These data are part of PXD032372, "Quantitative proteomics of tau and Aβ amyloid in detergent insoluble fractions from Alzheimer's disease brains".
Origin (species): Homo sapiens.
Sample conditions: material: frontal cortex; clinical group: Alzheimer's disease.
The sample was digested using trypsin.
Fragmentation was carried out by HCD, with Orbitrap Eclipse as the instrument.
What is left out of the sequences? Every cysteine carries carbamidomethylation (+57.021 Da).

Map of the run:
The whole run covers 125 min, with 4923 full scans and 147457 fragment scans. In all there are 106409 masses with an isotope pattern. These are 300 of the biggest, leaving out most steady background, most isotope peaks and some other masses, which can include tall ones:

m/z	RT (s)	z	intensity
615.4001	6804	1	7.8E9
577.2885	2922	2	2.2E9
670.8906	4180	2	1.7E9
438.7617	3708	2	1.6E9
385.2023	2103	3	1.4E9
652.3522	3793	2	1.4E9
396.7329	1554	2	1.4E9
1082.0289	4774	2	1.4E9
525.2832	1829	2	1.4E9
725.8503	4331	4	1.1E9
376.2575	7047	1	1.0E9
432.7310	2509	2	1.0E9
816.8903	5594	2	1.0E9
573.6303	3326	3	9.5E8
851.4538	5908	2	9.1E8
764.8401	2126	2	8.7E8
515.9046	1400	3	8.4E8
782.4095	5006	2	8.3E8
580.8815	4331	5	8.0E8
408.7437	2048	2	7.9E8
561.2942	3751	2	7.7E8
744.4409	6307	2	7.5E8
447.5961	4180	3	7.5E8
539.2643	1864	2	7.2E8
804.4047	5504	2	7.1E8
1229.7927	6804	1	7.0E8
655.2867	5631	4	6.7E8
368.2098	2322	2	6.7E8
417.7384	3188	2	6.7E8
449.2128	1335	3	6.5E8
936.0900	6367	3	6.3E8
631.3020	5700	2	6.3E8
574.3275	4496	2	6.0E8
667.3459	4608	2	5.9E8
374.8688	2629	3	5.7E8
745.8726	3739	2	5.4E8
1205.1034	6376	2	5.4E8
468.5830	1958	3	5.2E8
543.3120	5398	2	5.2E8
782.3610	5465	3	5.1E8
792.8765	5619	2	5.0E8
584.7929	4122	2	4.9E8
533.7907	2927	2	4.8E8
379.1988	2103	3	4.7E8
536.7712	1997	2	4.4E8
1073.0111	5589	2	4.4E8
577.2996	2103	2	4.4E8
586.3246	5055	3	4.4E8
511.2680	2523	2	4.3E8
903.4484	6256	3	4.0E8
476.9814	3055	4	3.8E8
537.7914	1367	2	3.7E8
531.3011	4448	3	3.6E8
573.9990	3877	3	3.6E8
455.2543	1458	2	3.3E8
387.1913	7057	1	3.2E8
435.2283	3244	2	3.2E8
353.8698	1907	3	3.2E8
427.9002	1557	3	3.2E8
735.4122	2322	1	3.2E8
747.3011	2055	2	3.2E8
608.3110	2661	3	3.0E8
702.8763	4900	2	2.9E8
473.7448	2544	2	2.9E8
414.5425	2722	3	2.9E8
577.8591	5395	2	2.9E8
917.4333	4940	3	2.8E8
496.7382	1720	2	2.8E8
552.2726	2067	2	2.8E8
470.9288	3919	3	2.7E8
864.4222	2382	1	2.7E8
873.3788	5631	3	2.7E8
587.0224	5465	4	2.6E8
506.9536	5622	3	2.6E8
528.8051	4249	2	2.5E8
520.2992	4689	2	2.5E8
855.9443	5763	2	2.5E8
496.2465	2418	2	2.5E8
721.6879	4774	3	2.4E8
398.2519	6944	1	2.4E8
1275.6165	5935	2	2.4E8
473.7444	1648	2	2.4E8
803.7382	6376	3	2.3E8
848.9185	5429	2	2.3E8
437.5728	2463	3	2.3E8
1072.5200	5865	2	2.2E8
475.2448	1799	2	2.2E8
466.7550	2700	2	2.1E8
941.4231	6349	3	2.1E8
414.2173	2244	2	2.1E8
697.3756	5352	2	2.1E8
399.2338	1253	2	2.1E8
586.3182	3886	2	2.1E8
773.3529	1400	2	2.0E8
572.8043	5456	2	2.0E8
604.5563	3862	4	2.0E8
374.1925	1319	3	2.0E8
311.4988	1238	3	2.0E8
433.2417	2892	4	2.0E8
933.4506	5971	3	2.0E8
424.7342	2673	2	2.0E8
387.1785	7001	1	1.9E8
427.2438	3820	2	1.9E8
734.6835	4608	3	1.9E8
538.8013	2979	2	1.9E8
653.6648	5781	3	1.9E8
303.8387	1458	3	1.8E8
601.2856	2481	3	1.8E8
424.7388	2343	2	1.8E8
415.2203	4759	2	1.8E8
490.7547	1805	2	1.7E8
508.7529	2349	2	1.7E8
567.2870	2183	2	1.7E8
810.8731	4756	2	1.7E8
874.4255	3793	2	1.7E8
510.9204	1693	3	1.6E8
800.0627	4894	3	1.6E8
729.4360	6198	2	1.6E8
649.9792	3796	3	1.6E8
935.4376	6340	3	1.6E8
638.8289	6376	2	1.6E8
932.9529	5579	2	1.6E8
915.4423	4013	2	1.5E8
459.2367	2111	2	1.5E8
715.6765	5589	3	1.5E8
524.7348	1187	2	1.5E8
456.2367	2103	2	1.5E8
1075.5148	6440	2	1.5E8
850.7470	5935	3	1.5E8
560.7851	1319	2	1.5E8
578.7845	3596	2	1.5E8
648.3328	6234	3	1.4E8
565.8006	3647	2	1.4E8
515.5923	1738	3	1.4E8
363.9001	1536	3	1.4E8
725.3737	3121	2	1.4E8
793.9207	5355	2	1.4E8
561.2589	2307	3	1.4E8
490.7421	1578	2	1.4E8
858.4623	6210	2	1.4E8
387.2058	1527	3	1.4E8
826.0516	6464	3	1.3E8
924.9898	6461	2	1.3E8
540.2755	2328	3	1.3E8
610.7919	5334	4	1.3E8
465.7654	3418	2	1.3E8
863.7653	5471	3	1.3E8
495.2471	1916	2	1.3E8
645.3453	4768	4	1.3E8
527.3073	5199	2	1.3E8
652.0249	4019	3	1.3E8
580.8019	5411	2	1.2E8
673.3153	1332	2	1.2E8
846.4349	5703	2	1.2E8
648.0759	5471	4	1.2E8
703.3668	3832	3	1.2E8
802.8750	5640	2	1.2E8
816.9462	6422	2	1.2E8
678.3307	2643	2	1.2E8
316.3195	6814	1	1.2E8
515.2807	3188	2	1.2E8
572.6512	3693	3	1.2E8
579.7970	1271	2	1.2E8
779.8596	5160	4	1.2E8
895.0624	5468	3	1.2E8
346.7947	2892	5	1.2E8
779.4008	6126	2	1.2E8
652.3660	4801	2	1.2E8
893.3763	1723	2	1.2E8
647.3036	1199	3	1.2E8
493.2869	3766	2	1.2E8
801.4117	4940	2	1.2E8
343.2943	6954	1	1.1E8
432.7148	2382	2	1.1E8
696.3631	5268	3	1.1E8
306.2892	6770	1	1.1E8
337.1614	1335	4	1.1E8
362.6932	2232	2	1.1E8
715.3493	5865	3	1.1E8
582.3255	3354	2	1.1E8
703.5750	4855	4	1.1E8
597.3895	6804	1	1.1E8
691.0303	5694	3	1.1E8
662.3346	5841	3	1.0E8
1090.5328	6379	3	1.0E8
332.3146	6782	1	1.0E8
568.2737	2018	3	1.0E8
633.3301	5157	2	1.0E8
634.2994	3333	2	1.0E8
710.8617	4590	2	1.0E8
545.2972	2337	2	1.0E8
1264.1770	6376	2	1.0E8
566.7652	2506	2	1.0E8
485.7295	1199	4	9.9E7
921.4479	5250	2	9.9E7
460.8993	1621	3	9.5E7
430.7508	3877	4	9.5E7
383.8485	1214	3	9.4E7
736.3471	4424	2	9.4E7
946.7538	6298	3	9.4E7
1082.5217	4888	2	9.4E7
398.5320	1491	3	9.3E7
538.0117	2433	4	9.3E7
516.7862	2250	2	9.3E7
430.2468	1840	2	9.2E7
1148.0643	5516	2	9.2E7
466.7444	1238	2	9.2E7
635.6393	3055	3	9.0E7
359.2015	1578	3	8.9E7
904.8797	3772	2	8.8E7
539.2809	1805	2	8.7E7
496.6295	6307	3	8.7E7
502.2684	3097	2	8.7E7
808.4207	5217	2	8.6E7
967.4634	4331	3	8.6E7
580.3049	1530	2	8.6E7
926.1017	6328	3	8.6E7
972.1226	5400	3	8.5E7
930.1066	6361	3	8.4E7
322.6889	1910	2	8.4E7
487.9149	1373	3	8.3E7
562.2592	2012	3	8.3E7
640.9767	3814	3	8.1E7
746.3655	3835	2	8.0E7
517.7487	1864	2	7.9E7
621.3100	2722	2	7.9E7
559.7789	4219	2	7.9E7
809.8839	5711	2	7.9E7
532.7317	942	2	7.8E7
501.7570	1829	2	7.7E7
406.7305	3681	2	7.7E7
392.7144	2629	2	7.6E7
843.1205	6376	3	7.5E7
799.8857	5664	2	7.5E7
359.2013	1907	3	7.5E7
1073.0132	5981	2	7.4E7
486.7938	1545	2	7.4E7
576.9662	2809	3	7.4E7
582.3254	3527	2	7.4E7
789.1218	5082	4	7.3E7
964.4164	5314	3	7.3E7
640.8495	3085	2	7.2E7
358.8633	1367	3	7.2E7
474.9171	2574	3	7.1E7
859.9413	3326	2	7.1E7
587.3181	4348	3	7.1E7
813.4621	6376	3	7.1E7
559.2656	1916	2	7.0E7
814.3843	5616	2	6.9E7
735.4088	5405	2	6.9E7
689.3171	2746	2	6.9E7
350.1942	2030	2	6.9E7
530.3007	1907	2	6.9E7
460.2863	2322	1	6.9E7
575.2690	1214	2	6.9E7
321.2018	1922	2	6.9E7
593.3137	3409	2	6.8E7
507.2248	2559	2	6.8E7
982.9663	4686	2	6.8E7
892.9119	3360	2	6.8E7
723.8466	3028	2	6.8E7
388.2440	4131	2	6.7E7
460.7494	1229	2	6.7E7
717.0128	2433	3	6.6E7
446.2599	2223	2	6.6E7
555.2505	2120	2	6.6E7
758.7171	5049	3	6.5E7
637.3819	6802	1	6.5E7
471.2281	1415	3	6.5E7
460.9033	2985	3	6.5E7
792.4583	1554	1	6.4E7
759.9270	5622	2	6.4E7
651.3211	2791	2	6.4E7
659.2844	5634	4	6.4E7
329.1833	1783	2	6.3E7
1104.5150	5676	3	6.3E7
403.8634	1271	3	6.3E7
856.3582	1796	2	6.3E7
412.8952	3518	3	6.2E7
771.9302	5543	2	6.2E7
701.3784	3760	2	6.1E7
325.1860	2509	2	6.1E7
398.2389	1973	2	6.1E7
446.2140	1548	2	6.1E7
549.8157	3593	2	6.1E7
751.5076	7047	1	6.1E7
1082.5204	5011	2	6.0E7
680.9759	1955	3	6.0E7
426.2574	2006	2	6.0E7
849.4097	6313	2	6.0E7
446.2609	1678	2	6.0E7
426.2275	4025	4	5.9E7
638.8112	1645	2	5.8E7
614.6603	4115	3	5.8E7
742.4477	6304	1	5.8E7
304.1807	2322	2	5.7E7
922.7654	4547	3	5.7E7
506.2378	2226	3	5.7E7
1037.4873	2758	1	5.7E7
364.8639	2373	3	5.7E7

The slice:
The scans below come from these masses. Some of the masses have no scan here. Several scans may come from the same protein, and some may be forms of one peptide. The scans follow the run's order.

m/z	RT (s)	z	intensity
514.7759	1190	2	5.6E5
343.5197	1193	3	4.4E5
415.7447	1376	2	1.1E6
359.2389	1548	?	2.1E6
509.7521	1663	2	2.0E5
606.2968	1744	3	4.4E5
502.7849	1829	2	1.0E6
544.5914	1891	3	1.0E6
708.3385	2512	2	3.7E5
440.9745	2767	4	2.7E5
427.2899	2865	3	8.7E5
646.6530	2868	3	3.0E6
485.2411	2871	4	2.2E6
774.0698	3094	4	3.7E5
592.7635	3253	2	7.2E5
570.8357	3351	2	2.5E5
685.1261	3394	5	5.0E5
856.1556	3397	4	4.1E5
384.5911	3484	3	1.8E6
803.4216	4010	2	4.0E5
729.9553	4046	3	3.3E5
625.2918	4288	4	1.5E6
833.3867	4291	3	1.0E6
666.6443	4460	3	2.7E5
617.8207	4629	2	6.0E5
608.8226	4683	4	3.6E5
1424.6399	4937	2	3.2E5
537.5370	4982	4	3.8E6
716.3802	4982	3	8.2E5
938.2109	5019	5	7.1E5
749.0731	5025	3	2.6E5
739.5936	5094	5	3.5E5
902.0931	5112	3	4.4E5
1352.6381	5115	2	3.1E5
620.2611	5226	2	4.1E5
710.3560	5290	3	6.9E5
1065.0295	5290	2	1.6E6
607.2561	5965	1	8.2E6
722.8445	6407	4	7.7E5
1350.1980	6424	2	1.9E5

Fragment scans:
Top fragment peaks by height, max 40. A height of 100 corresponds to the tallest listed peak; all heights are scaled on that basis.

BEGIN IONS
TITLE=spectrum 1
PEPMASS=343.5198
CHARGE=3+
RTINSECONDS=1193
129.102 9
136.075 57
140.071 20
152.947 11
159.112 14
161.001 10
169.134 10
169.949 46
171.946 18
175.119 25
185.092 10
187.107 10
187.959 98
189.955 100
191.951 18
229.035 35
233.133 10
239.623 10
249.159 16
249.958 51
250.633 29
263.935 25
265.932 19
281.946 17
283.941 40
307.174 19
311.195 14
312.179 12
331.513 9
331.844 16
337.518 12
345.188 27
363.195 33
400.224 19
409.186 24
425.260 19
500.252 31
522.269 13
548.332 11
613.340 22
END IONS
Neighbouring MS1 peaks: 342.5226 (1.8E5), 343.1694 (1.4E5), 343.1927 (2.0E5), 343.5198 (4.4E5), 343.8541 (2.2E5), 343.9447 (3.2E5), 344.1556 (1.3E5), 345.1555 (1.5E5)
Ion assignments:
175.12 → y1
250.63 → y4^2
307.17 → y5^2
337.52 → precursor-H2O^3
345.19 → y3-H2O
363.20 → y3
400.22 → y7^2
500.25 → y4
613.34 → y5
Sequence: QTSVLHTSR, 99%
Source protein: Microtubule-associated serine/threonine-protein kinase 3 (MAST3, O60307)

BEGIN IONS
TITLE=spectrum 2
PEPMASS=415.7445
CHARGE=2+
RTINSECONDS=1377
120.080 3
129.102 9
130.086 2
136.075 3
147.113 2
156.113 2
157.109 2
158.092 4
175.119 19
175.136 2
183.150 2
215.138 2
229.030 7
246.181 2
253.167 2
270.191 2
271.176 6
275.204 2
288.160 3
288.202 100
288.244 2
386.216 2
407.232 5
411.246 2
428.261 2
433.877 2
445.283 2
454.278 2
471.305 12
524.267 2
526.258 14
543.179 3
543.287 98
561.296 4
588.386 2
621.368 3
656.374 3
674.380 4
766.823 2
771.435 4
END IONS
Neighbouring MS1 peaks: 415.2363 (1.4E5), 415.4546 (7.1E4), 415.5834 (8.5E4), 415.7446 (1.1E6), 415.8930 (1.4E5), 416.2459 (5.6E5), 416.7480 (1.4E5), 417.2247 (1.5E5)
Ion assignments:
157.11 → y1-H2O
158.09 → y1-NH3
175.12 → y1
253.17 → b2-NH3
270.19 → b2
271.18 → y2-NH3
288.20 → y2
407.23 → precursor-NH3^2
428.26 → b4
526.26 → b5-NH3
543.29 → b5
561.30 → y5
656.37 → b6
674.38 → y6
Sequence: RLSADIR, 98%
Source protein: Microtubule-associated serine/threonine-protein kinase 3 (MAST3, O60307)

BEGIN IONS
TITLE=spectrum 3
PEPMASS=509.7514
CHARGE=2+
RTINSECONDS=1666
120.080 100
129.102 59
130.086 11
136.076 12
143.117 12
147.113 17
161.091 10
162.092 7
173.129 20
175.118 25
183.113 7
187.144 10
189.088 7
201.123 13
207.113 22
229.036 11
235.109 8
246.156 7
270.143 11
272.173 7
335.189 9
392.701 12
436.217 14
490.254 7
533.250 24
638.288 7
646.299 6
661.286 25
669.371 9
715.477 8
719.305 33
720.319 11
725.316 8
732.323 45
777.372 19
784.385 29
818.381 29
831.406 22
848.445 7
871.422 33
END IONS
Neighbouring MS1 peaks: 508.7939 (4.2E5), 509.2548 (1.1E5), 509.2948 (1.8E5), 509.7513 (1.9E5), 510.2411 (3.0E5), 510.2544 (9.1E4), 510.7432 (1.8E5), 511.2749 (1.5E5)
Ion assignments:
173.13 → a2
175.12 → y1
183.11 → b2-H2O
201.12 → b2
533.25 → y4
818.38 → y7
Sequence: VTVGEPCTR, 98%
Source protein: Lysine-specific demethylase 4A (KDM4A, O75164)

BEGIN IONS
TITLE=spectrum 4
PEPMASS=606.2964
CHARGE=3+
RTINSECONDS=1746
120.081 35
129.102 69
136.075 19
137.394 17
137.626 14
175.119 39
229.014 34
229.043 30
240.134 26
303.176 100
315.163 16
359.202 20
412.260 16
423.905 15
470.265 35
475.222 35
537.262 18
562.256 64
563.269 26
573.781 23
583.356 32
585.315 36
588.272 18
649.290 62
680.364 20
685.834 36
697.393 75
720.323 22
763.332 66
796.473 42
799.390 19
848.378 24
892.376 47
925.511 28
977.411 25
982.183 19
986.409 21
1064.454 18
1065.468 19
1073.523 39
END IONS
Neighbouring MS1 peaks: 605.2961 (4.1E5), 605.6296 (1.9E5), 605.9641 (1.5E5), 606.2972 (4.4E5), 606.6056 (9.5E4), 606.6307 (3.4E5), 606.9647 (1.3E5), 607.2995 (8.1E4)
Ion assignments:
175.12 → y1
303.18 → y2
470.27 → b4
475.22 → y4
562.26 → y5
583.36 → b5
649.29 → y6
680.36 → b6-NH3
697.39 → b6
763.33 → y7
796.47 → b7
892.38 → y8
925.51 → b8
Sequence: KINNLNVEENSSGDQR, 99%
Source protein: Melanoma-associated antigen D1 (MAGED1, Q9Y5V3)

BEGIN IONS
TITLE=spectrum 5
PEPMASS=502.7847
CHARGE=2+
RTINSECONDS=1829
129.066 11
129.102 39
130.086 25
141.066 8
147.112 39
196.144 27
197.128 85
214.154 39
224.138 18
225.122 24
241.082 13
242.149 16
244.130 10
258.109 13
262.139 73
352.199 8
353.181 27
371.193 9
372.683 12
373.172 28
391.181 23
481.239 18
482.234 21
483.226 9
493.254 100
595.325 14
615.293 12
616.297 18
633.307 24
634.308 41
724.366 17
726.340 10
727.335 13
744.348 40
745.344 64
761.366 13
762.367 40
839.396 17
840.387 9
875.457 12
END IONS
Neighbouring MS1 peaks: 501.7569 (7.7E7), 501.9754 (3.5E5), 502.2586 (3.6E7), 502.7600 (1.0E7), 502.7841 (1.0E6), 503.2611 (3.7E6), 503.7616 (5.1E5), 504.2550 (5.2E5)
Ion assignments: no assignments
Sequence: no reliable match

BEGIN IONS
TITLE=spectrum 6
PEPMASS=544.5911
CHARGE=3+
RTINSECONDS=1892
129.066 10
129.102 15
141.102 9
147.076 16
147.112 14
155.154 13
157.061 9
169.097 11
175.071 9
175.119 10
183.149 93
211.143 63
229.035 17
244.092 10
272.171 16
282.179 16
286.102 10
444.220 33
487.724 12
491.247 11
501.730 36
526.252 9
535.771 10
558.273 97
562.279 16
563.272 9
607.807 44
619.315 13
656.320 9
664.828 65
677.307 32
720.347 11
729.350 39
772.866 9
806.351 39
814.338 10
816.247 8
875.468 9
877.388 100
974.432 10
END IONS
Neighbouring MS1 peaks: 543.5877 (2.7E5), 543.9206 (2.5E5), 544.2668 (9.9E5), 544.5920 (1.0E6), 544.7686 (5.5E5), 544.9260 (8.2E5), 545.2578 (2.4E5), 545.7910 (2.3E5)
Ion assignments:
147.08 → a2
157.06 → b2-H2O
175.07 → b2
175.12 → y1
244.09 → internal EN
272.17 → y2
286.10 → b3-H2O
444.22 → y8^2
501.73 → y9^2
558.27 → y10^2
607.81 → y11^2
656.32 → y12-NH3^2
664.83 → y12^2
720.35 → y13-H2O^2
729.35 → y13^2
772.87 → y14^2
Sequence: SSENVLDEEGGRSPR, 99%
Source protein: Microtubule-associated serine/threonine-protein kinase 3 (MAST3, O60307)

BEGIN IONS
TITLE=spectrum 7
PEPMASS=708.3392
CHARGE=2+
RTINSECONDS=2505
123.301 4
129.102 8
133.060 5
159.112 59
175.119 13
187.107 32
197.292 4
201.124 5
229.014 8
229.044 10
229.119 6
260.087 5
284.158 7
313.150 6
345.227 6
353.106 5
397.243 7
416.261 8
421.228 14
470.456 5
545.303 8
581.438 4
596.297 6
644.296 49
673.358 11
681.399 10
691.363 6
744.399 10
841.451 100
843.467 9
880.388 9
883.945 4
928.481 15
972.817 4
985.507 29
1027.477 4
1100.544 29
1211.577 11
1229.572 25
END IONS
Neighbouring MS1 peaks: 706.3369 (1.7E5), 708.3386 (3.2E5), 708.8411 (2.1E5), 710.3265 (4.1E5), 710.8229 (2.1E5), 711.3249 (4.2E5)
Ion assignments:
159.11 → a2
175.12 → y1
187.11 → b2
201.12 → internal VE-CO
229.12 → internal VE
260.09 → internal DGS
313.15 → internal GSPA
345.23 → y3
416.26 → y4
421.23 → y8^2
545.30 → y5
673.36 → y6
744.40 → y7
841.45 → y8
928.48 → y9
985.51 → y10
1229.57 → y12
Sequence: SVEDGSPAQEAGLR, 99%
Source protein: Microtubule-associated serine/threonine-protein kinase 3 (MAST3, O60307)

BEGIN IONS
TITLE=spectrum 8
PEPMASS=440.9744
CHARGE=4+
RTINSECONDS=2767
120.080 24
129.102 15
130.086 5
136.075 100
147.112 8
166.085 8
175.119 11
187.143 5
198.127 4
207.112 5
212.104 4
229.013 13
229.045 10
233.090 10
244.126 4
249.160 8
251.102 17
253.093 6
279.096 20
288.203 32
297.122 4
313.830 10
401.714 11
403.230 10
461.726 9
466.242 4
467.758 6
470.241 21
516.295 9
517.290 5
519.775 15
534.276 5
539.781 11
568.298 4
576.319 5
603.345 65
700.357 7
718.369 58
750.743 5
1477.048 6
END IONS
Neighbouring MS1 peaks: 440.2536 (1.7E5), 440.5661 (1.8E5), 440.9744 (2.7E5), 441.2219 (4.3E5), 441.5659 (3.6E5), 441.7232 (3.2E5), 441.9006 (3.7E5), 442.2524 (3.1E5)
Ion assignments:
175.12 → y1
253.09 → b2
313.83 → y8^3
401.71 → y7^2
461.73 → y8-NH3^2
470.24 → y8^2
519.78 → y9^2
576.32 → y10^2
Sequence: DHAGASALVHALDRGDR, 90%
Source protein: Ankyrin repeat domain-containing protein 34A (ANKRD34A, Q69YU3)

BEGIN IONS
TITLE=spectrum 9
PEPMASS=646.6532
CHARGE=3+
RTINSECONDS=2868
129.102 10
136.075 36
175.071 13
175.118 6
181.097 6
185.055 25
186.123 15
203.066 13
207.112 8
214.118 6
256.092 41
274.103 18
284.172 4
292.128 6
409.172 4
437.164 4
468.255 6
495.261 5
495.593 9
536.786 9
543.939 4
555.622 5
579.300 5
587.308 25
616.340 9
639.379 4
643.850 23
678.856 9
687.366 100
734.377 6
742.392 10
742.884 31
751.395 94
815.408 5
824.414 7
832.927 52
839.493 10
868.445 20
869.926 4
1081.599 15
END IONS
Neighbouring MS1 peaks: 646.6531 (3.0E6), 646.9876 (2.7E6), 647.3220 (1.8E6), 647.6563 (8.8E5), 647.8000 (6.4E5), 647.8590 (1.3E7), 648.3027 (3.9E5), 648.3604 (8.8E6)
Ion assignments:
136.08 → immonium Y
175.07 → a2
175.12 → y1
185.06 → b2-H2O
203.07 → b2
256.09 → b3-H2O
274.10 → b3
292.13 → internal YQ
409.17 → a4
437.16 → b4
468.26 → y8^2
536.79 → y9^2
555.62 → y14^3
579.30 → y15^3
587.31 → y10^2
616.34 → y6
643.85 → y11^2
678.86 → y12-NH3^2
687.37 → y12^2
742.39 → y13-H2O^2
742.88 → y13-NH3^2
751.40 → y13^2
824.41 → y14-NH3^2
832.93 → y14^2
868.45 → y15^2
Sequence: DSAYQSITHYRPVSASR, 99%
Source protein: Emerin (EMD, P50402)

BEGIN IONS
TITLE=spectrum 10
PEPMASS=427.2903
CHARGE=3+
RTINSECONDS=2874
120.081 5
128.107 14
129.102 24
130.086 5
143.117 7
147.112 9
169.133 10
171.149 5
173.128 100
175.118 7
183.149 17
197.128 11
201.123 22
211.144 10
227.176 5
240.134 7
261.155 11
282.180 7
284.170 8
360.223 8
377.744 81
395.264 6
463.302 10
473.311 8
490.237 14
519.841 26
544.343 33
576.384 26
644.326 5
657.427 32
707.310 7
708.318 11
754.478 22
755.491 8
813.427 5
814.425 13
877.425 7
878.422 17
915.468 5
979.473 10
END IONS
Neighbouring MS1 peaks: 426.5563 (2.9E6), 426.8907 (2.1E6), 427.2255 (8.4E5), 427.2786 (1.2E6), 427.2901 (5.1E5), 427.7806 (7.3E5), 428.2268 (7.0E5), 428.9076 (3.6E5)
Ion assignments:
169.13 → b3-H2O^2
175.12 → y1
463.30 → y8^2
519.84 → y9^2
576.38 → y10^2
Sequence: KLLIIISRPAR, 90%
Source protein: Microtubule-associated serine/threonine-protein kinase 3 (MAST3, O60307) (or a close relative)
Likely interfering peptide: VPLAIVNK, 2+, precursor 427.28. Ions: y1 147.11, b2 197.13, y2 261.16, y3 360.22, y4 473.31, y5 544.34, y6 657.43, y7 754.48

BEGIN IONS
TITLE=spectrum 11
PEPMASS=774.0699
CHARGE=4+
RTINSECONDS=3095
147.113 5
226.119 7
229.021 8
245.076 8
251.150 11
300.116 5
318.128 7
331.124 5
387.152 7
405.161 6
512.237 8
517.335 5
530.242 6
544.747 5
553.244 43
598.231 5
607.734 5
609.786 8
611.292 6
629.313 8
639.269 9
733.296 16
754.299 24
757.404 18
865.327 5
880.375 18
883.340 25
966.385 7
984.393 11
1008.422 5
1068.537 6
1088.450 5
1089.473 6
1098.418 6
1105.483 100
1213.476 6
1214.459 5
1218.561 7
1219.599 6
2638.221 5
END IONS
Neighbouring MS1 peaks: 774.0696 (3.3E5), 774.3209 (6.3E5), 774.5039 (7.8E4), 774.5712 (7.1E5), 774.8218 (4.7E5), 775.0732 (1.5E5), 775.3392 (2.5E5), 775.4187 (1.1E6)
Ion assignments:
226.12 → internal PQ
245.08 → internal ED
251.15 → b2
300.12 → internal STE-H2O
318.13 → internal STE
331.12 → internal TND
405.16 → internal ESST
553.24 → y9^2
598.23 → b11-H2O^2
609.79 → y10^2
639.27 → b6
733.30 → y6
754.30 → b7
865.33 → b8-H2O
880.38 → y7
883.34 → b8
966.39 → b9-H2O
984.39 → b9
1008.42 → y8
1088.45 → y9-NH3
1098.42 → b10
1105.48 → y9
1213.48 → b11
1218.56 → y10
Sequence: HLGSEDDETNDEESSTEIPQFSSCSHR, 90%
Source protein: Microtubule-associated serine/threonine-protein kinase 3 (MAST3, O60307)

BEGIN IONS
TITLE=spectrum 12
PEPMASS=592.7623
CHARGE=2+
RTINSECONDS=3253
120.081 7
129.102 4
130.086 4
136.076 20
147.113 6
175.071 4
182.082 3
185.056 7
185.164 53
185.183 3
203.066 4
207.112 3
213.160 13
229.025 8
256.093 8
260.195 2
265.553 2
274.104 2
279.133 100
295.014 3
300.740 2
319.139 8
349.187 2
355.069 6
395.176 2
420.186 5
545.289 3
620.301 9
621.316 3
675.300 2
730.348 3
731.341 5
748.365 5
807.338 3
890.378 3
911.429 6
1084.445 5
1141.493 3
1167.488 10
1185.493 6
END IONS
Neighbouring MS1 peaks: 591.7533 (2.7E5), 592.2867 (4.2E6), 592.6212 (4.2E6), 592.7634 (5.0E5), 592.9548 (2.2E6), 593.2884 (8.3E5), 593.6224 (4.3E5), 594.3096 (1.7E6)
Ion assignments:
136.08 → immonium Y
175.07 → a2
182.08 → y1
185.06 → b2-H2O
203.07 → b2
256.09 → b3-H2O
274.10 → b3
319.14 → y2
420.19 → y3
620.30 → y5
730.35 → y6-H2O
731.34 → y6-NH3
748.37 → y6
911.43 → y7
Sequence: DSAYQSITHY, 99%
Source protein: Emerin (EMD, P50402)

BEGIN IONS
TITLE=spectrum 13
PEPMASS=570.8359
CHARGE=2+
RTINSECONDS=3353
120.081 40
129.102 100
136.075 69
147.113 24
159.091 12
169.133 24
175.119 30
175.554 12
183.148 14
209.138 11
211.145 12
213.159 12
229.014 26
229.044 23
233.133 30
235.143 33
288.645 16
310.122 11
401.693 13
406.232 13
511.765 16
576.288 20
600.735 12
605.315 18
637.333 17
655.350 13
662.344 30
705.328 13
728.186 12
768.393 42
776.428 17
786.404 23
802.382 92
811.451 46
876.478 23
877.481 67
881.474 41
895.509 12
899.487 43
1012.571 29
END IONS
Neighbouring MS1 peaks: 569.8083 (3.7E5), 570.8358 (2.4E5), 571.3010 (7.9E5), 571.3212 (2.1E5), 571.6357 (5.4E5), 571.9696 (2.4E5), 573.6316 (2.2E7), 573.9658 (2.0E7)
Ion assignments:
120.08 → immonium F
129.10 → y1-H2O
136.08 → immonium Y
147.11 → y1
768.39 → y6-H2O
786.40 → y6
877.48 → b7-H2O
881.47 → y7-H2O
899.49 → y7
1012.57 → y8
Sequence: KLLTYEFVK, 90%
Source protein: Melanoma-associated antigen D1 (MAGED1, Q9Y5V3)
Likely interfering peptide: HVLFGTVGVPEHTYR, 3+, precursor 571.30. Ions: y1 175.12, y4 576.29, y5 705.33, y6 802.38, b8 811.45

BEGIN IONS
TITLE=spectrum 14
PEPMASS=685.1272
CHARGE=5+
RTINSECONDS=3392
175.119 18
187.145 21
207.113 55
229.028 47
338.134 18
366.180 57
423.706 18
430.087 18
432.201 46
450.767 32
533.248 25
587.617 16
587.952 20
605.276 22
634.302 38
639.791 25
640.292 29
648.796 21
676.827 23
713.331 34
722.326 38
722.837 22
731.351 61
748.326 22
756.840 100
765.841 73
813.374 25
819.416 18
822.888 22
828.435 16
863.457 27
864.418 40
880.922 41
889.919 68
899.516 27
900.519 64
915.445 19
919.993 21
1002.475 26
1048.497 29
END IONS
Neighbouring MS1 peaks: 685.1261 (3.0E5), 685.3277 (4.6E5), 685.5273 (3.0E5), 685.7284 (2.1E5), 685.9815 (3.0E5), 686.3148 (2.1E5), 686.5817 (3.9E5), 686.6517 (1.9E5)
Ion assignments:
175.12 → y1
207.11 → a2
366.18 → y6^2
432.20 → y3
533.25 → y4
605.28 → b12-H2O^2
634.30 → y5
648.80 → b13-H2O^2
713.33 → y6-H2O
722.33 → b14^2
731.35 → y6
756.84 → b15-H2O^2
765.84 → b15^2
813.37 → b16-H2O^2
880.92 → y17-H2O^2
889.92 → y17^2
915.45 → y8
1002.48 → y9
Sequence: SFSSGLHHSLSSSESLPGSPTHSLSPSPTTPCR, 90%
Source protein: Microtubule-associated serine/threonine-protein kinase 3 (MAST3, O60307)

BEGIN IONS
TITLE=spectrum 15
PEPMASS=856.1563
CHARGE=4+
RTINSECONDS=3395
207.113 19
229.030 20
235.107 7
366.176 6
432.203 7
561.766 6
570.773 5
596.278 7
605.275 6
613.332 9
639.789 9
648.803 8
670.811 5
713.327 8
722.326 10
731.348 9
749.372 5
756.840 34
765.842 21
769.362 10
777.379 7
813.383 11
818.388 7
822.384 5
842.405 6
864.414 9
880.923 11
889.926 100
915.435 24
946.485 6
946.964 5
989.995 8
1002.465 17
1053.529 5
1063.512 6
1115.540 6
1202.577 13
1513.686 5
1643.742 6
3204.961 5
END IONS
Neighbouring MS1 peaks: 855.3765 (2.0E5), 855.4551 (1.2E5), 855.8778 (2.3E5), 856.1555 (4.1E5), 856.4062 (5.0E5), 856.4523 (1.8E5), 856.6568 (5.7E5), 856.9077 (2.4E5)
The same neutral mass as scan 14, in a different charge state and at about the same time. Shared peaks include scan 14's b14^2, b15^2, y3, y6, y6^2, y8, y9 and y17^2.
Ion assignments:
207.11 → a2
235.11 → b2
366.18 → y6^2
432.20 → y3
561.77 → b11-H2O^2
570.77 → b11^2
605.28 → b12-H2O^2
648.80 → b13-H2O^2
713.33 → y6-H2O
722.33 → b14^2
731.35 → y6
756.84 → b15-H2O^2
765.84 → b15^2
769.36 → y14^2
813.38 → b16-H2O^2
818.39 → y7
822.38 → b16^2
880.92 → y17-H2O^2
889.93 → y17^2
915.44 → y8
990.00 → y19^2
1002.47 → y9
1115.54 → y10
1202.58 → y11
1643.74 → b16
Sequence: SFSSGLHHSLSSSESLPGSPTHSLSPSPTTPCR, 90%
Source protein: Microtubule-associated serine/threonine-protein kinase 3 (MAST3, O60307)

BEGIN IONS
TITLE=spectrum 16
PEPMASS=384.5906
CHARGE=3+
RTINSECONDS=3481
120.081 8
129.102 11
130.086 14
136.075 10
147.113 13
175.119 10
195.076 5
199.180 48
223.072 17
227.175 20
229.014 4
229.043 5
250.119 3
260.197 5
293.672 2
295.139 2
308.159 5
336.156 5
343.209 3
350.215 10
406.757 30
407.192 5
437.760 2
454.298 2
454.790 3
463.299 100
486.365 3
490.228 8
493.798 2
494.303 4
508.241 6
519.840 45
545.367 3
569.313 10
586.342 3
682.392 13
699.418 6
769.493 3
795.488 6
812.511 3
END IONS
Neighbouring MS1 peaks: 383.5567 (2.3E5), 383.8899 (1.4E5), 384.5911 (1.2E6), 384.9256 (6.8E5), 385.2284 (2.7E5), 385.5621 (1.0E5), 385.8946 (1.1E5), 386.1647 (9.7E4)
Compared with scan 10, the neutral mass is about 128.10 Da lighter. Recurring here: that scan's y1, y8^2 and y9^2.
Ion assignments:
175.12 → y1
199.18 → a2
227.18 → b2
293.67 → y5^2
343.21 → y3
350.22 → y6^2
406.76 → y7^2
454.30 → y8-H2O^2
454.79 → y8-NH3^2
463.30 → y8^2
519.84 → y9^2
569.31 → y5-NH3
586.34 → y5
682.39 → y6-NH3
699.42 → y6
795.49 → y7-NH3
812.51 → y7
Sequence: LLIIISRPAR, 99%
Source protein: Microtubule-associated serine/threonine-protein kinase 3 (MAST3, O60307) (or a close relative)

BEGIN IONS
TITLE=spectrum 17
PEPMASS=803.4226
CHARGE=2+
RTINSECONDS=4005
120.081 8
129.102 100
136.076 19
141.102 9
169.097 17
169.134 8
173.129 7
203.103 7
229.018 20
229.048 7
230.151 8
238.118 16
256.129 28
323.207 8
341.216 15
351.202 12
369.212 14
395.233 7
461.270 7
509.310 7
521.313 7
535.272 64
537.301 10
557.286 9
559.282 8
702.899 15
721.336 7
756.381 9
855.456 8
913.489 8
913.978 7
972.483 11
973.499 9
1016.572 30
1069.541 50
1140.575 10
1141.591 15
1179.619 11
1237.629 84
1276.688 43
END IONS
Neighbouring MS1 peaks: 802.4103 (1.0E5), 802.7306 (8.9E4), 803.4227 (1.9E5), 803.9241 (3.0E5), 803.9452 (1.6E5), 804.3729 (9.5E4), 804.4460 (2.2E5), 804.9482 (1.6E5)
Ion assignments:
136.08 → immonium Y
141.10 → a2
169.10 → b2
238.12 → b3-H2O
256.13 → b3
341.22 → a4
351.20 → b4-H2O
369.21 → b4
509.31 → a6
535.27 → y11^2
537.30 → b6
972.48 → y10
1069.54 → y11
1140.58 → y12
1237.63 → y13
Sequence: APSLPAPPYAGAPGSPR, 90%
Source protein: Ankyrin repeat domain-containing protein 34A (ANKRD34A, Q69YU3)

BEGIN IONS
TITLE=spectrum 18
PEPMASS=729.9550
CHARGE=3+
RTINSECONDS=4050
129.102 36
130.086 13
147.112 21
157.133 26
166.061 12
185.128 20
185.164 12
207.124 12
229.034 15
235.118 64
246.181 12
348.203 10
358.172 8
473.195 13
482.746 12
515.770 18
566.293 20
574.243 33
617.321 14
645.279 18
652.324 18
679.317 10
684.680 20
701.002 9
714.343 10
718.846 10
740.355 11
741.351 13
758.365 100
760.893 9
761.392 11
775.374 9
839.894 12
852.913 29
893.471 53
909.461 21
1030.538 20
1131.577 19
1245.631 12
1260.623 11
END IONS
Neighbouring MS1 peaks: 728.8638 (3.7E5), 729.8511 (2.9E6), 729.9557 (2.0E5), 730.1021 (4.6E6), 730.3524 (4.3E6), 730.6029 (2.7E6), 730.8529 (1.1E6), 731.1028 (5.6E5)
Ion assignments: no assignments
Sequence: unknown

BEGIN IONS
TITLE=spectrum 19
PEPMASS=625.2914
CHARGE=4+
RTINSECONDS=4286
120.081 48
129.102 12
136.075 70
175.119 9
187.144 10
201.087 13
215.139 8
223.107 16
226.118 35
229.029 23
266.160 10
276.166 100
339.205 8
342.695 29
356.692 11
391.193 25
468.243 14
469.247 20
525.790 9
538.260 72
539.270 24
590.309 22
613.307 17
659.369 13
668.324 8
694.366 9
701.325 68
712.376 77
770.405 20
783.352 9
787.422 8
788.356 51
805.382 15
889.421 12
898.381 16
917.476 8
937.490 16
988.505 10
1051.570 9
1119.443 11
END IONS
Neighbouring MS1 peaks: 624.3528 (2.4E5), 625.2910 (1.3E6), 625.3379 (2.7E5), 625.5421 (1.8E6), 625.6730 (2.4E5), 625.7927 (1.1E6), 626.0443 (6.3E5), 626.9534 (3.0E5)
Ion assignments:
120.08 → immonium F
136.08 → immonium Y
175.12 → y1
201.09 → internal AE
226.12 → internal PQ
266.16 → b2
276.17 → y2
339.21 → internal PQL
356.69 → b6^2
391.19 → y3
468.24 → internal PQLE
469.25 → b8^2
525.79 → b9^2
538.26 → y4
590.31 → b10^2
613.31 → b5
668.32 → internal PQLEAE
694.37 → b6-H2O
701.33 → y5
712.38 → b6
788.36 → y6
805.38 → b14^2
937.49 → b8
Sequence: HKAEFVPQLEAEDDTSYFDTR, 99%
Source protein: Microtubule-associated serine/threonine-protein kinase 3 (MAST3, O60307)
Likely interfering peptide: KVEQGLDFAVQGQLDVK, 3+, precursor 625.34. Ions: y6 659.37, b7 770.41, b8 917.48, b9 988.51

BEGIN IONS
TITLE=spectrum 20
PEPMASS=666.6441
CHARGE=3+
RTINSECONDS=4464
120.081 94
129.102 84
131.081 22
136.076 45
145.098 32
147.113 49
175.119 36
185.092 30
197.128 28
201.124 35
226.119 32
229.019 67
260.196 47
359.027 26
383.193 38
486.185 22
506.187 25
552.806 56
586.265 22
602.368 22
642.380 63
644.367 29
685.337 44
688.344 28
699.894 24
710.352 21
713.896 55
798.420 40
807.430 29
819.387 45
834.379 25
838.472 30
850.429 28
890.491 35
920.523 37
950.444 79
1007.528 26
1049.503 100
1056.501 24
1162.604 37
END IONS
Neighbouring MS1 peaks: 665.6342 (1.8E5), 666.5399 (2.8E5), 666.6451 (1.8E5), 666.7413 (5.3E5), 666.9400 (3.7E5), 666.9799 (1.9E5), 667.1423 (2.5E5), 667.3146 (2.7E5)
Ion assignments:
120.08 → immonium F
136.08 → immonium Y
145.10 → a2
175.12 → y1
506.19 → internal FDNE
688.34 → y5
819.39 → y6
834.38 → y13^2
950.44 → y7
1049.50 → y8
1162.60 → y9
Sequence: ATGTFDNEIVMMNHVYR, 90%
Source protein: Microtubule-associated serine/threonine-protein kinase 3 (MAST3, O60307)

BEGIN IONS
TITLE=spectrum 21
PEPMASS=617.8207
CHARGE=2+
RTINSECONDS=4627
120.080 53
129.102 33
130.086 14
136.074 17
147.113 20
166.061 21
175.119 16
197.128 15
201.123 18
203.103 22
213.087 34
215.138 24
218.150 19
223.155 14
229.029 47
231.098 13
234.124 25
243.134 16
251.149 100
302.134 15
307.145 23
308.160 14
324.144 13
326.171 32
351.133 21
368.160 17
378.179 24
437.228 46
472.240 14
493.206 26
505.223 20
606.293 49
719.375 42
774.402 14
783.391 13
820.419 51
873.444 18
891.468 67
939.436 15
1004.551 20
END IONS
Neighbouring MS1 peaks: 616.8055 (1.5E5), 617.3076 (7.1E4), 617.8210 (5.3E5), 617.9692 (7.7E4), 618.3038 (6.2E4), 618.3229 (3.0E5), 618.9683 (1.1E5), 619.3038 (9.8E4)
Ion assignments:
129.10 → y1-H2O
130.09 → y1-NH3
147.11 → y1
197.13 → internal TL-H2O
203.10 → a2
213.09 → b2-H2O
215.14 → internal TL
231.10 → b2
307.15 → y2
326.17 → b3-H2O
378.18 → y3
437.23 → y8-H2O^2
493.21 → y4
606.29 → y5
719.38 → y6
820.42 → y7
873.44 → y8-H2O
891.47 → y8
1004.55 → y9
Sequence: ETLATLLDACK, 99%
Source protein: Ankyrin repeat domain-containing protein 34A (ANKRD34A, Q69YU3)

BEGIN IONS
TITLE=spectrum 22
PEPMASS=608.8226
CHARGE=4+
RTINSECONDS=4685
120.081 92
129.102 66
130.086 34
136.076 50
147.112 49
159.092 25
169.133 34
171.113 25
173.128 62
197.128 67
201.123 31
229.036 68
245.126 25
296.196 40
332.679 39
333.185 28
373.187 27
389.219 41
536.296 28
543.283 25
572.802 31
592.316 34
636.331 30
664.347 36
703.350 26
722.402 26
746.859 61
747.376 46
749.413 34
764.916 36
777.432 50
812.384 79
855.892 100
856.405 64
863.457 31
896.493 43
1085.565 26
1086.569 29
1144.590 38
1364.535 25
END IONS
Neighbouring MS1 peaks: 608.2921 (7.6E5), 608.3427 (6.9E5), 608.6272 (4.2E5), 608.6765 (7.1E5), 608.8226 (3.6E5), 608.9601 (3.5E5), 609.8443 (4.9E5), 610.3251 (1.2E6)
Ion assignments:
120.08 → immonium F
129.10 → y1-H2O
130.09 → y1-NH3
147.11 → y1
332.68 → b5^2
373.19 → internal PFQ
389.22 → b6^2
536.30 → b4
543.28 → y9^2
664.35 → b5
777.43 → b6
1085.57 → y9
1086.57 → y9 iso1
Sequence: ERLHQLPFQPTPDELHFLSK, 90%
Source protein: Microtubule-associated serine/threonine-protein kinase 3 (MAST3, O60307)

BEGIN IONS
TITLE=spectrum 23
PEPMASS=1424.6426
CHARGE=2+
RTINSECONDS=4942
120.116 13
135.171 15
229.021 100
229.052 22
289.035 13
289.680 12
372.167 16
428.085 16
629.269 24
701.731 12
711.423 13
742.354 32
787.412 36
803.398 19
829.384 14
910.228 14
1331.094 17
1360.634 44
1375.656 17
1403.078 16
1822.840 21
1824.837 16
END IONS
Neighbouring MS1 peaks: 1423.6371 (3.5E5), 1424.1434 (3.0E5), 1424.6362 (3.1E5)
Ion assignments: no assignments
Sequence: unassigned

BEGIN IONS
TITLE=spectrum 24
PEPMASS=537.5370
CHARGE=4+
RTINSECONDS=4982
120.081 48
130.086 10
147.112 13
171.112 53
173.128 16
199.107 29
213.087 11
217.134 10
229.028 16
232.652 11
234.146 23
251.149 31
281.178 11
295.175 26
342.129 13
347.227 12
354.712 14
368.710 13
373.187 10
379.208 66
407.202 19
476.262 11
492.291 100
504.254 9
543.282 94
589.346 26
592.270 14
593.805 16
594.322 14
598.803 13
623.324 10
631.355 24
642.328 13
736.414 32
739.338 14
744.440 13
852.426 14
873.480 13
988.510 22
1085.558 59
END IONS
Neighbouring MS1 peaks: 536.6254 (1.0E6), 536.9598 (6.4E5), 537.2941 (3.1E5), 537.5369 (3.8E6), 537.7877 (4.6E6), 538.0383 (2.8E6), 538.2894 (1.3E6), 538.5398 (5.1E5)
Relative to scan 22, this peptide measures about 285.14 Da lighter. The peaks in common include scan 22's y1, y9 and y9^2. Moved by the same mass: scan 22's b4 to 251.15 (b2 here), b5 to 379.21 (b3 here), b6 to 492.29 (b4 here).
Ion assignments:
120.08 → immonium F
130.09 → y1-NH3
147.11 → y1
171.11 → internal PT-CO
199.11 → internal PT
213.09 → internal PD
234.15 → y2
251.15 → b2
295.18 → b5^2
342.13 → internal PDE
347.23 → y3
368.71 → b6^2
373.19 → internal PFQ
379.21 → b3
476.26 → internal HQLP
492.29 → b4
543.28 → y9^2
589.35 → b5
592.27 → internal PDELH
593.81 → y10^2
631.36 → y5
642.33 → y11^2
736.41 → b6
739.34 → internal PDELHF
744.44 → y6
873.48 → y7
988.51 → y8
1085.56 → y9
Sequence: LHQLPFQPTPDELHFLSK, 99%
Source protein: Microtubule-associated serine/threonine-protein kinase 3 (MAST3, O60307)

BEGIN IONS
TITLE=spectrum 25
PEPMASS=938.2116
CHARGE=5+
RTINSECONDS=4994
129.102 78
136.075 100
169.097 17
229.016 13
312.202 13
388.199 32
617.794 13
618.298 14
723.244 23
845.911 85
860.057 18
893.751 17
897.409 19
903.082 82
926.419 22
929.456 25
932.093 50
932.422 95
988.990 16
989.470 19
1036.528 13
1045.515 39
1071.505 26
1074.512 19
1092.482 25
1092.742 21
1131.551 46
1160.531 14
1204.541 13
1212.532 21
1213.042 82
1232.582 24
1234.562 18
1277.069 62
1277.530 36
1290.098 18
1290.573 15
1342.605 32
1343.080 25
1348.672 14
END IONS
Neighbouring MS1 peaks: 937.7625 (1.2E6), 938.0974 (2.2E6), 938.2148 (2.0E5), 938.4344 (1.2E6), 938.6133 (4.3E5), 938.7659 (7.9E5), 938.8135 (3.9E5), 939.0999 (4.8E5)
Ion assignments: no assignments
Sequence: none found

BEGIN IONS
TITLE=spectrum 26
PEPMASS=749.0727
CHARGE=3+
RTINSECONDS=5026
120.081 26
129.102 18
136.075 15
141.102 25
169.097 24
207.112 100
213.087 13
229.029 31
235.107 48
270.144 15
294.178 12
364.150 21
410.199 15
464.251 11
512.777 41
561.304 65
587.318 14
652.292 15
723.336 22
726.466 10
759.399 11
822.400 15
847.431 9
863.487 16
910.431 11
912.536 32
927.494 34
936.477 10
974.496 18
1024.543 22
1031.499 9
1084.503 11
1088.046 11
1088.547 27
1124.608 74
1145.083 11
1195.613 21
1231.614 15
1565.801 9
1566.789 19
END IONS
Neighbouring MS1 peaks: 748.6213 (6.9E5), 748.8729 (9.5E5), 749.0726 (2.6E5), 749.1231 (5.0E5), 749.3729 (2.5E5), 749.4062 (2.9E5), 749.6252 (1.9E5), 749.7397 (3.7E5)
Ion assignments:
120.08 → immonium F
129.10 → y1-H2O
270.14 → internal ATP
464.25 → y9^2
512.78 → y10^2
561.30 → y11^2
587.32 → y5
726.47 → b6
759.40 → y7
912.54 → b8
927.49 → y9
1024.54 → y10
1124.61 → b10
Sequence: RPVFILGEPDPPPAATPVM[Oxidation]PK, 80%
Source protein: Microtubule-associated serine/threonine-protein kinase 3 (MAST3, O60307), if the peptide is right

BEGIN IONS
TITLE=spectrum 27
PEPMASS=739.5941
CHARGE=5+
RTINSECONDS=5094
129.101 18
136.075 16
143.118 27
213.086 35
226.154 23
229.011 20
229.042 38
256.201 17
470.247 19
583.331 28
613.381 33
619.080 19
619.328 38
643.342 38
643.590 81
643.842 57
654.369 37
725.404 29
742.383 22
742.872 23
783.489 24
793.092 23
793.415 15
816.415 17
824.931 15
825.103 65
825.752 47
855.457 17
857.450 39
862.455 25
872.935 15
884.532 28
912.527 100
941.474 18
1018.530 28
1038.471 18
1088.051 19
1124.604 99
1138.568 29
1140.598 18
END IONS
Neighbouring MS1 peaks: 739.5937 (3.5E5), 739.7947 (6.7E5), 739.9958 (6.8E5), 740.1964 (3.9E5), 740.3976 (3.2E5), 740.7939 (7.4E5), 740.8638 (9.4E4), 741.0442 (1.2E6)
Ion assignments:
213.09 → internal PD
226.15 → internal PK
470.25 → y4
583.33 → y5
613.38 → b5
654.37 → y6
725.40 → y7
742.38 → y15^2
783.49 → b7
825.10 → y25^3
857.45 → y26^3
884.53 → a8
912.53 → b8
941.47 → y9
1018.53 → y20^2
1124.60 → b10
Sequence: RPVFILGEPDPPPAATPVMPKPSSLSADTAALSHAR, 90%
Source protein: Microtubule-associated serine/threonine-protein kinase 3 (MAST3, O60307)

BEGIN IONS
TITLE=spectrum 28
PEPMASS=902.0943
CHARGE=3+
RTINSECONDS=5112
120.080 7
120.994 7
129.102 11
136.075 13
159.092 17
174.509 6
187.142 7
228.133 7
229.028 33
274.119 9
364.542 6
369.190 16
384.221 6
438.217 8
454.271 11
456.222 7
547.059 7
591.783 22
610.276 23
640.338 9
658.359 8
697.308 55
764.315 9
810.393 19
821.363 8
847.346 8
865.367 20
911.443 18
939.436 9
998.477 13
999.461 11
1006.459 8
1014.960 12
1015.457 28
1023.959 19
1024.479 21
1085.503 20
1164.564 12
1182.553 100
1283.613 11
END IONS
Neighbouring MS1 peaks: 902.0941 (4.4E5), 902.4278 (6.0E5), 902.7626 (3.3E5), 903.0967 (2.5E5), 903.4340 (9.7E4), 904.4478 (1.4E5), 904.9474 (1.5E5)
Ion assignments:
136.08 → immonium Y
159.09 → immonium W
274.12 → b2
369.19 → b3-H2O
456.22 → y9^2
591.78 → y12^2
610.28 → y6
640.34 → b6-H2O
658.36 → b6
697.31 → y7
810.39 → y8
911.44 → y9
998.48 → y10
1014.96 → y21-H2O^2
1015.46 → y21-NH3^2
1023.96 → y21^2
1085.50 → y11
1182.55 → y12
1283.61 → y13
Sequence: WSLASLPSSGYGTNTPSSTLSSSSSSR, 90%
Source protein: Microtubule-associated serine/threonine-protein kinase 3 (MAST3, O60307)

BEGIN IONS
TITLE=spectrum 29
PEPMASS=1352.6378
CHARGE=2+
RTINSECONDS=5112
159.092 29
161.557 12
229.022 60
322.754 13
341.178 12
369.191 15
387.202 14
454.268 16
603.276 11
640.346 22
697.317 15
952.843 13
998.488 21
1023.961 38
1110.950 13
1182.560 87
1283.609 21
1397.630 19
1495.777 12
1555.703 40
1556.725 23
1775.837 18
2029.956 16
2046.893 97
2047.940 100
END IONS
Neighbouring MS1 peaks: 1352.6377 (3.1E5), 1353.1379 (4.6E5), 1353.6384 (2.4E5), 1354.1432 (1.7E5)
The same neutral mass as scan 28, in a different charge state and at about the same time. Recurring here: that scan's y7, y10, y12, y13 and y21^2.
Ion assignments:
159.09 → immonium W
369.19 → b3-H2O
387.20 → b3
640.35 → b6-H2O
697.32 → y7
998.49 → y10
1023.96 → y21^2
1182.56 → y12
1283.61 → y13
1397.63 → y14
1555.70 → y16
1775.84 → y18
2046.89 → y21
Sequence: WSLASLPSSGYGTNTPSSTLSSSSSSR, 90%
Source protein: Microtubule-associated serine/threonine-protein kinase 3 (MAST3, O60307)

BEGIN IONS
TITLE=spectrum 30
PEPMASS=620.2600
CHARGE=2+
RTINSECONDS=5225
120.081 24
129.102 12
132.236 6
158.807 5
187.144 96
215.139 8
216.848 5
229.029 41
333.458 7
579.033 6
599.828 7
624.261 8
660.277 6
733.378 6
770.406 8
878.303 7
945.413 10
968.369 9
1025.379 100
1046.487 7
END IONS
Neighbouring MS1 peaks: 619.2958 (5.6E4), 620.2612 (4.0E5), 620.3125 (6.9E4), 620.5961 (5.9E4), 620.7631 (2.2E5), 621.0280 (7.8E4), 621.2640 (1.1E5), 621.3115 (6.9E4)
Ion assignments:
187.14 → a2
215.14 → b2
1025.38 → y8
Sequence: LTESDEEM[Oxidation]NR, 60%
Source protein: Coiled-coil domain-containing protein 180 (CCDC180, Q9P1Z9), if the peptide is right

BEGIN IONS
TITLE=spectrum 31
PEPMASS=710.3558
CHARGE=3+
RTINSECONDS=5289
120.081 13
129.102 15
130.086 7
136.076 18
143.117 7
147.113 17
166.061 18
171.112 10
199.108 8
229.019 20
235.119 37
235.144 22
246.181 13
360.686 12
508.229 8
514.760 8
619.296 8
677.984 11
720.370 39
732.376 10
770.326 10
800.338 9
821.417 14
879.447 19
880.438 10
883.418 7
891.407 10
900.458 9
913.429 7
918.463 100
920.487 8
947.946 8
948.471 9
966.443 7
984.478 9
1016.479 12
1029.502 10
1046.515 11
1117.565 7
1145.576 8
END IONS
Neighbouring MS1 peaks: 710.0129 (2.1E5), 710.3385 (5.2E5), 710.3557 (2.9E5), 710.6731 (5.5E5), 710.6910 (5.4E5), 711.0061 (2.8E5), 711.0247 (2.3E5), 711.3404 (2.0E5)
Ion assignments:
120.08 → immonium F
136.08 → immonium Y
143.12 → internal AV-CO
171.11 → internal AV
199.11 → internal PT
235.14 → a2
360.69 → y6^2
514.76 → y9-H2O^2
720.37 → y6
800.34 → b7
821.42 → y7
900.46 → y8-H2O
913.43 → b8
918.46 → y8
966.44 → b9-H2O
984.48 → b9
1029.50 → y9-NH3
1046.52 → y9
1145.58 → y10
Sequence: VYSSSEFLAVQPTPTFAER, 90%
Source protein: Microtubule-associated serine/threonine-protein kinase 3 (MAST3, O60307)

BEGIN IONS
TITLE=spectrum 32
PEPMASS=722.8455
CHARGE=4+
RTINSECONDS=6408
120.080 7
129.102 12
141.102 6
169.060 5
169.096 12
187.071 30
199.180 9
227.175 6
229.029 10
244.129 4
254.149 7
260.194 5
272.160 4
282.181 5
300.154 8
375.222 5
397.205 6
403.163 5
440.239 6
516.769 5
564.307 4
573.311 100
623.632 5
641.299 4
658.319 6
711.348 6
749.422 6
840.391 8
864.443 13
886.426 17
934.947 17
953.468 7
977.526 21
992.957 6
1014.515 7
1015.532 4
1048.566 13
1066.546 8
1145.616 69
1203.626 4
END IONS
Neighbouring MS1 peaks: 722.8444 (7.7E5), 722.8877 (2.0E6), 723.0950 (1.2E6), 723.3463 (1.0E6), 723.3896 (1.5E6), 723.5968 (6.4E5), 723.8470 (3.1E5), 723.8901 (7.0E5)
Ion assignments:
120.08 → immonium F
199.18 → a2
227.18 → b2
403.16 → internal LEC
440.24 → y4
623.63 → y16^3
711.35 → y7
840.39 → y8
886.43 → y15^2
934.95 → y16^2
953.47 → y9
1048.57 → y10-H2O
1066.55 → y10
1203.63 → y11
Sequence: LLECLEFDPEEFYHLLEAAEGHAR, 90%
Source protein: Microtubule-associated serine/threonine-protein kinase 3 (MAST3, O60307)

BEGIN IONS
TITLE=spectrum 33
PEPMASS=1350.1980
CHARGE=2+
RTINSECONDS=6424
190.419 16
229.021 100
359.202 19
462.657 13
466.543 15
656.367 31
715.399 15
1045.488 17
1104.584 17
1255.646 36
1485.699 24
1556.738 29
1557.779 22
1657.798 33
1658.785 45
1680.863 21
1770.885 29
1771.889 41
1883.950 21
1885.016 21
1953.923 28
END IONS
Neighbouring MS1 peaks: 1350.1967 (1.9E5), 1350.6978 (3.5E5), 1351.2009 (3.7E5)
Ion assignments:
359.20 → y3
656.37 → y6
1255.65 → y13
1485.70 → y15
1556.74 → y16
1657.80 → y17
1770.89 → y18
1771.89 → y18 iso1
1883.95 → y19
Sequence: SASVSALSLIITADDGSGGPLMSPLSPR, 90%
Source protein: Microtubule-associated serine/threonine-protein kinase 3 (MAST3, O60307)

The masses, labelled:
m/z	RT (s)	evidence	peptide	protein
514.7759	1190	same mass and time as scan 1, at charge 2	QTSVLHTSR	MAST3
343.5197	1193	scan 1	QTSVLHTSR	MAST3
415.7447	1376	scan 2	RLSADIR	MAST3
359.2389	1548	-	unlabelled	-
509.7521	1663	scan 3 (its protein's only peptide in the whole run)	VTVGEPCTR	KDM4A (rests on one peptide)
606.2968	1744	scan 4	KINNLNVEENSSGDQR	MAGED1
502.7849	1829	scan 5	unlabelled	-
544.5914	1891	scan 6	SSENVLDEEGGRSPR	MAST3
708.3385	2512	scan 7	SVEDGSPAQEAGLR	MAST3
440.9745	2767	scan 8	DHAGASALVHALDRGDR	ANKRD34A
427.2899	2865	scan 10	KLLIIISRPAR	MAST3 (or a close relative)
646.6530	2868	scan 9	DSAYQSITHYRPVSASR	EMD
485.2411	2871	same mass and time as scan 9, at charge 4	DSAYQSITHYRPVSASR	EMD
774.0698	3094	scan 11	HLGSEDDETNDEESSTEIPQFSSCSHR	MAST3
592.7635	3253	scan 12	DSAYQSITHY	EMD
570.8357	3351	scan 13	KLLTYEFVK	MAGED1
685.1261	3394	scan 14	SFSSGLHHSLSSSESLPGSPTHSLSPSPTTPCR	MAST3
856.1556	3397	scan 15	SFSSGLHHSLSSSESLPGSPTHSLSPSPTTPCR	MAST3
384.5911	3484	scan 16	LLIIISRPAR	MAST3 (or a close relative)
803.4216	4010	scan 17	APSLPAPPYAGAPGSPR	ANKRD34A
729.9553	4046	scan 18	unlabelled	-
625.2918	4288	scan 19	HKAEFVPQLEAEDDTSYFDTR	MAST3
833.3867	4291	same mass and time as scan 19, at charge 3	HKAEFVPQLEAEDDTSYFDTR	MAST3
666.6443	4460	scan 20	ATGTFDNEIVMMNHVYR	MAST3
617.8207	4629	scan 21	ETLATLLDACK	ANKRD34A
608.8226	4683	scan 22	ERLHQLPFQPTPDELHFLSK	MAST3
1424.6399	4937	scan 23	unlabelled	-
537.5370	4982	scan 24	LHQLPFQPTPDELHFLSK	MAST3
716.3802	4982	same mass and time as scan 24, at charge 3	LHQLPFQPTPDELHFLSK	MAST3
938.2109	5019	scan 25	unlabelled	-
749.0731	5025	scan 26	RPVFILGEPDPPPAATPVM[Oxidation]PK (uncertain)	MAST3, if the peptide is right
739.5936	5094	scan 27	RPVFILGEPDPPPAATPVMPKPSSLSADTAALSHAR	MAST3
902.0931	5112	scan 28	WSLASLPSSGYGTNTPSSTLSSSSSSR	MAST3
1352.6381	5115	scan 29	WSLASLPSSGYGTNTPSSTLSSSSSSR	MAST3
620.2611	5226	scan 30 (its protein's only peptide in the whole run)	LTESDEEM[Oxidation]NR (uncertain)	CCDC180, if the peptide is right (rests on one peptide)
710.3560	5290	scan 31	VYSSSEFLAVQPTPTFAER	MAST3
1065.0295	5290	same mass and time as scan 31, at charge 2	VYSSSEFLAVQPTPTFAER	MAST3
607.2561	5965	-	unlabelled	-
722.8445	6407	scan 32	LLECLEFDPEEFYHLLEAAEGHAR	MAST3
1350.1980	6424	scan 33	SASVSALSLIITADDGSGGPLMSPLSPR	MAST3

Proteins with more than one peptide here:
- Scans 1, 2, 6, 7, 10, 11, 14, 15, 16, 19, 20, 22, 24, 27, 28, 29, 31, 32 and 33: 17 peptides of Microtubule-associated serine/threonine-protein kinase 3 (MAST3, O60307). These scans cover residues 84-130, 134-148, 161-177, 271-305, 651-671, 677-703, 707-725, 745-751, 807-842, 896-923, 985-998 and 1082-1123 of its 1309 residues. 2 of the peptides could also come from a close relative. Scan 26 may belong here too.
- Scans 4 and 13: 2 peptides of Melanoma-associated antigen D1 (MAGED1, Q9Y5V3). These scans cover residues 251-266 and 605-613 of its 778 residues.
- Scans 8, 17 and 21: 3 peptides of Ankyrin repeat domain-containing protein 34A (ANKRD34A, Q69YU3). These scans cover residues 108-135 and 447-463 of its 496 residues.
- Scans 9 and 12: 2 peptides of Emerin (EMD, P50402). These scans cover residues 158-174 of its 254 residues.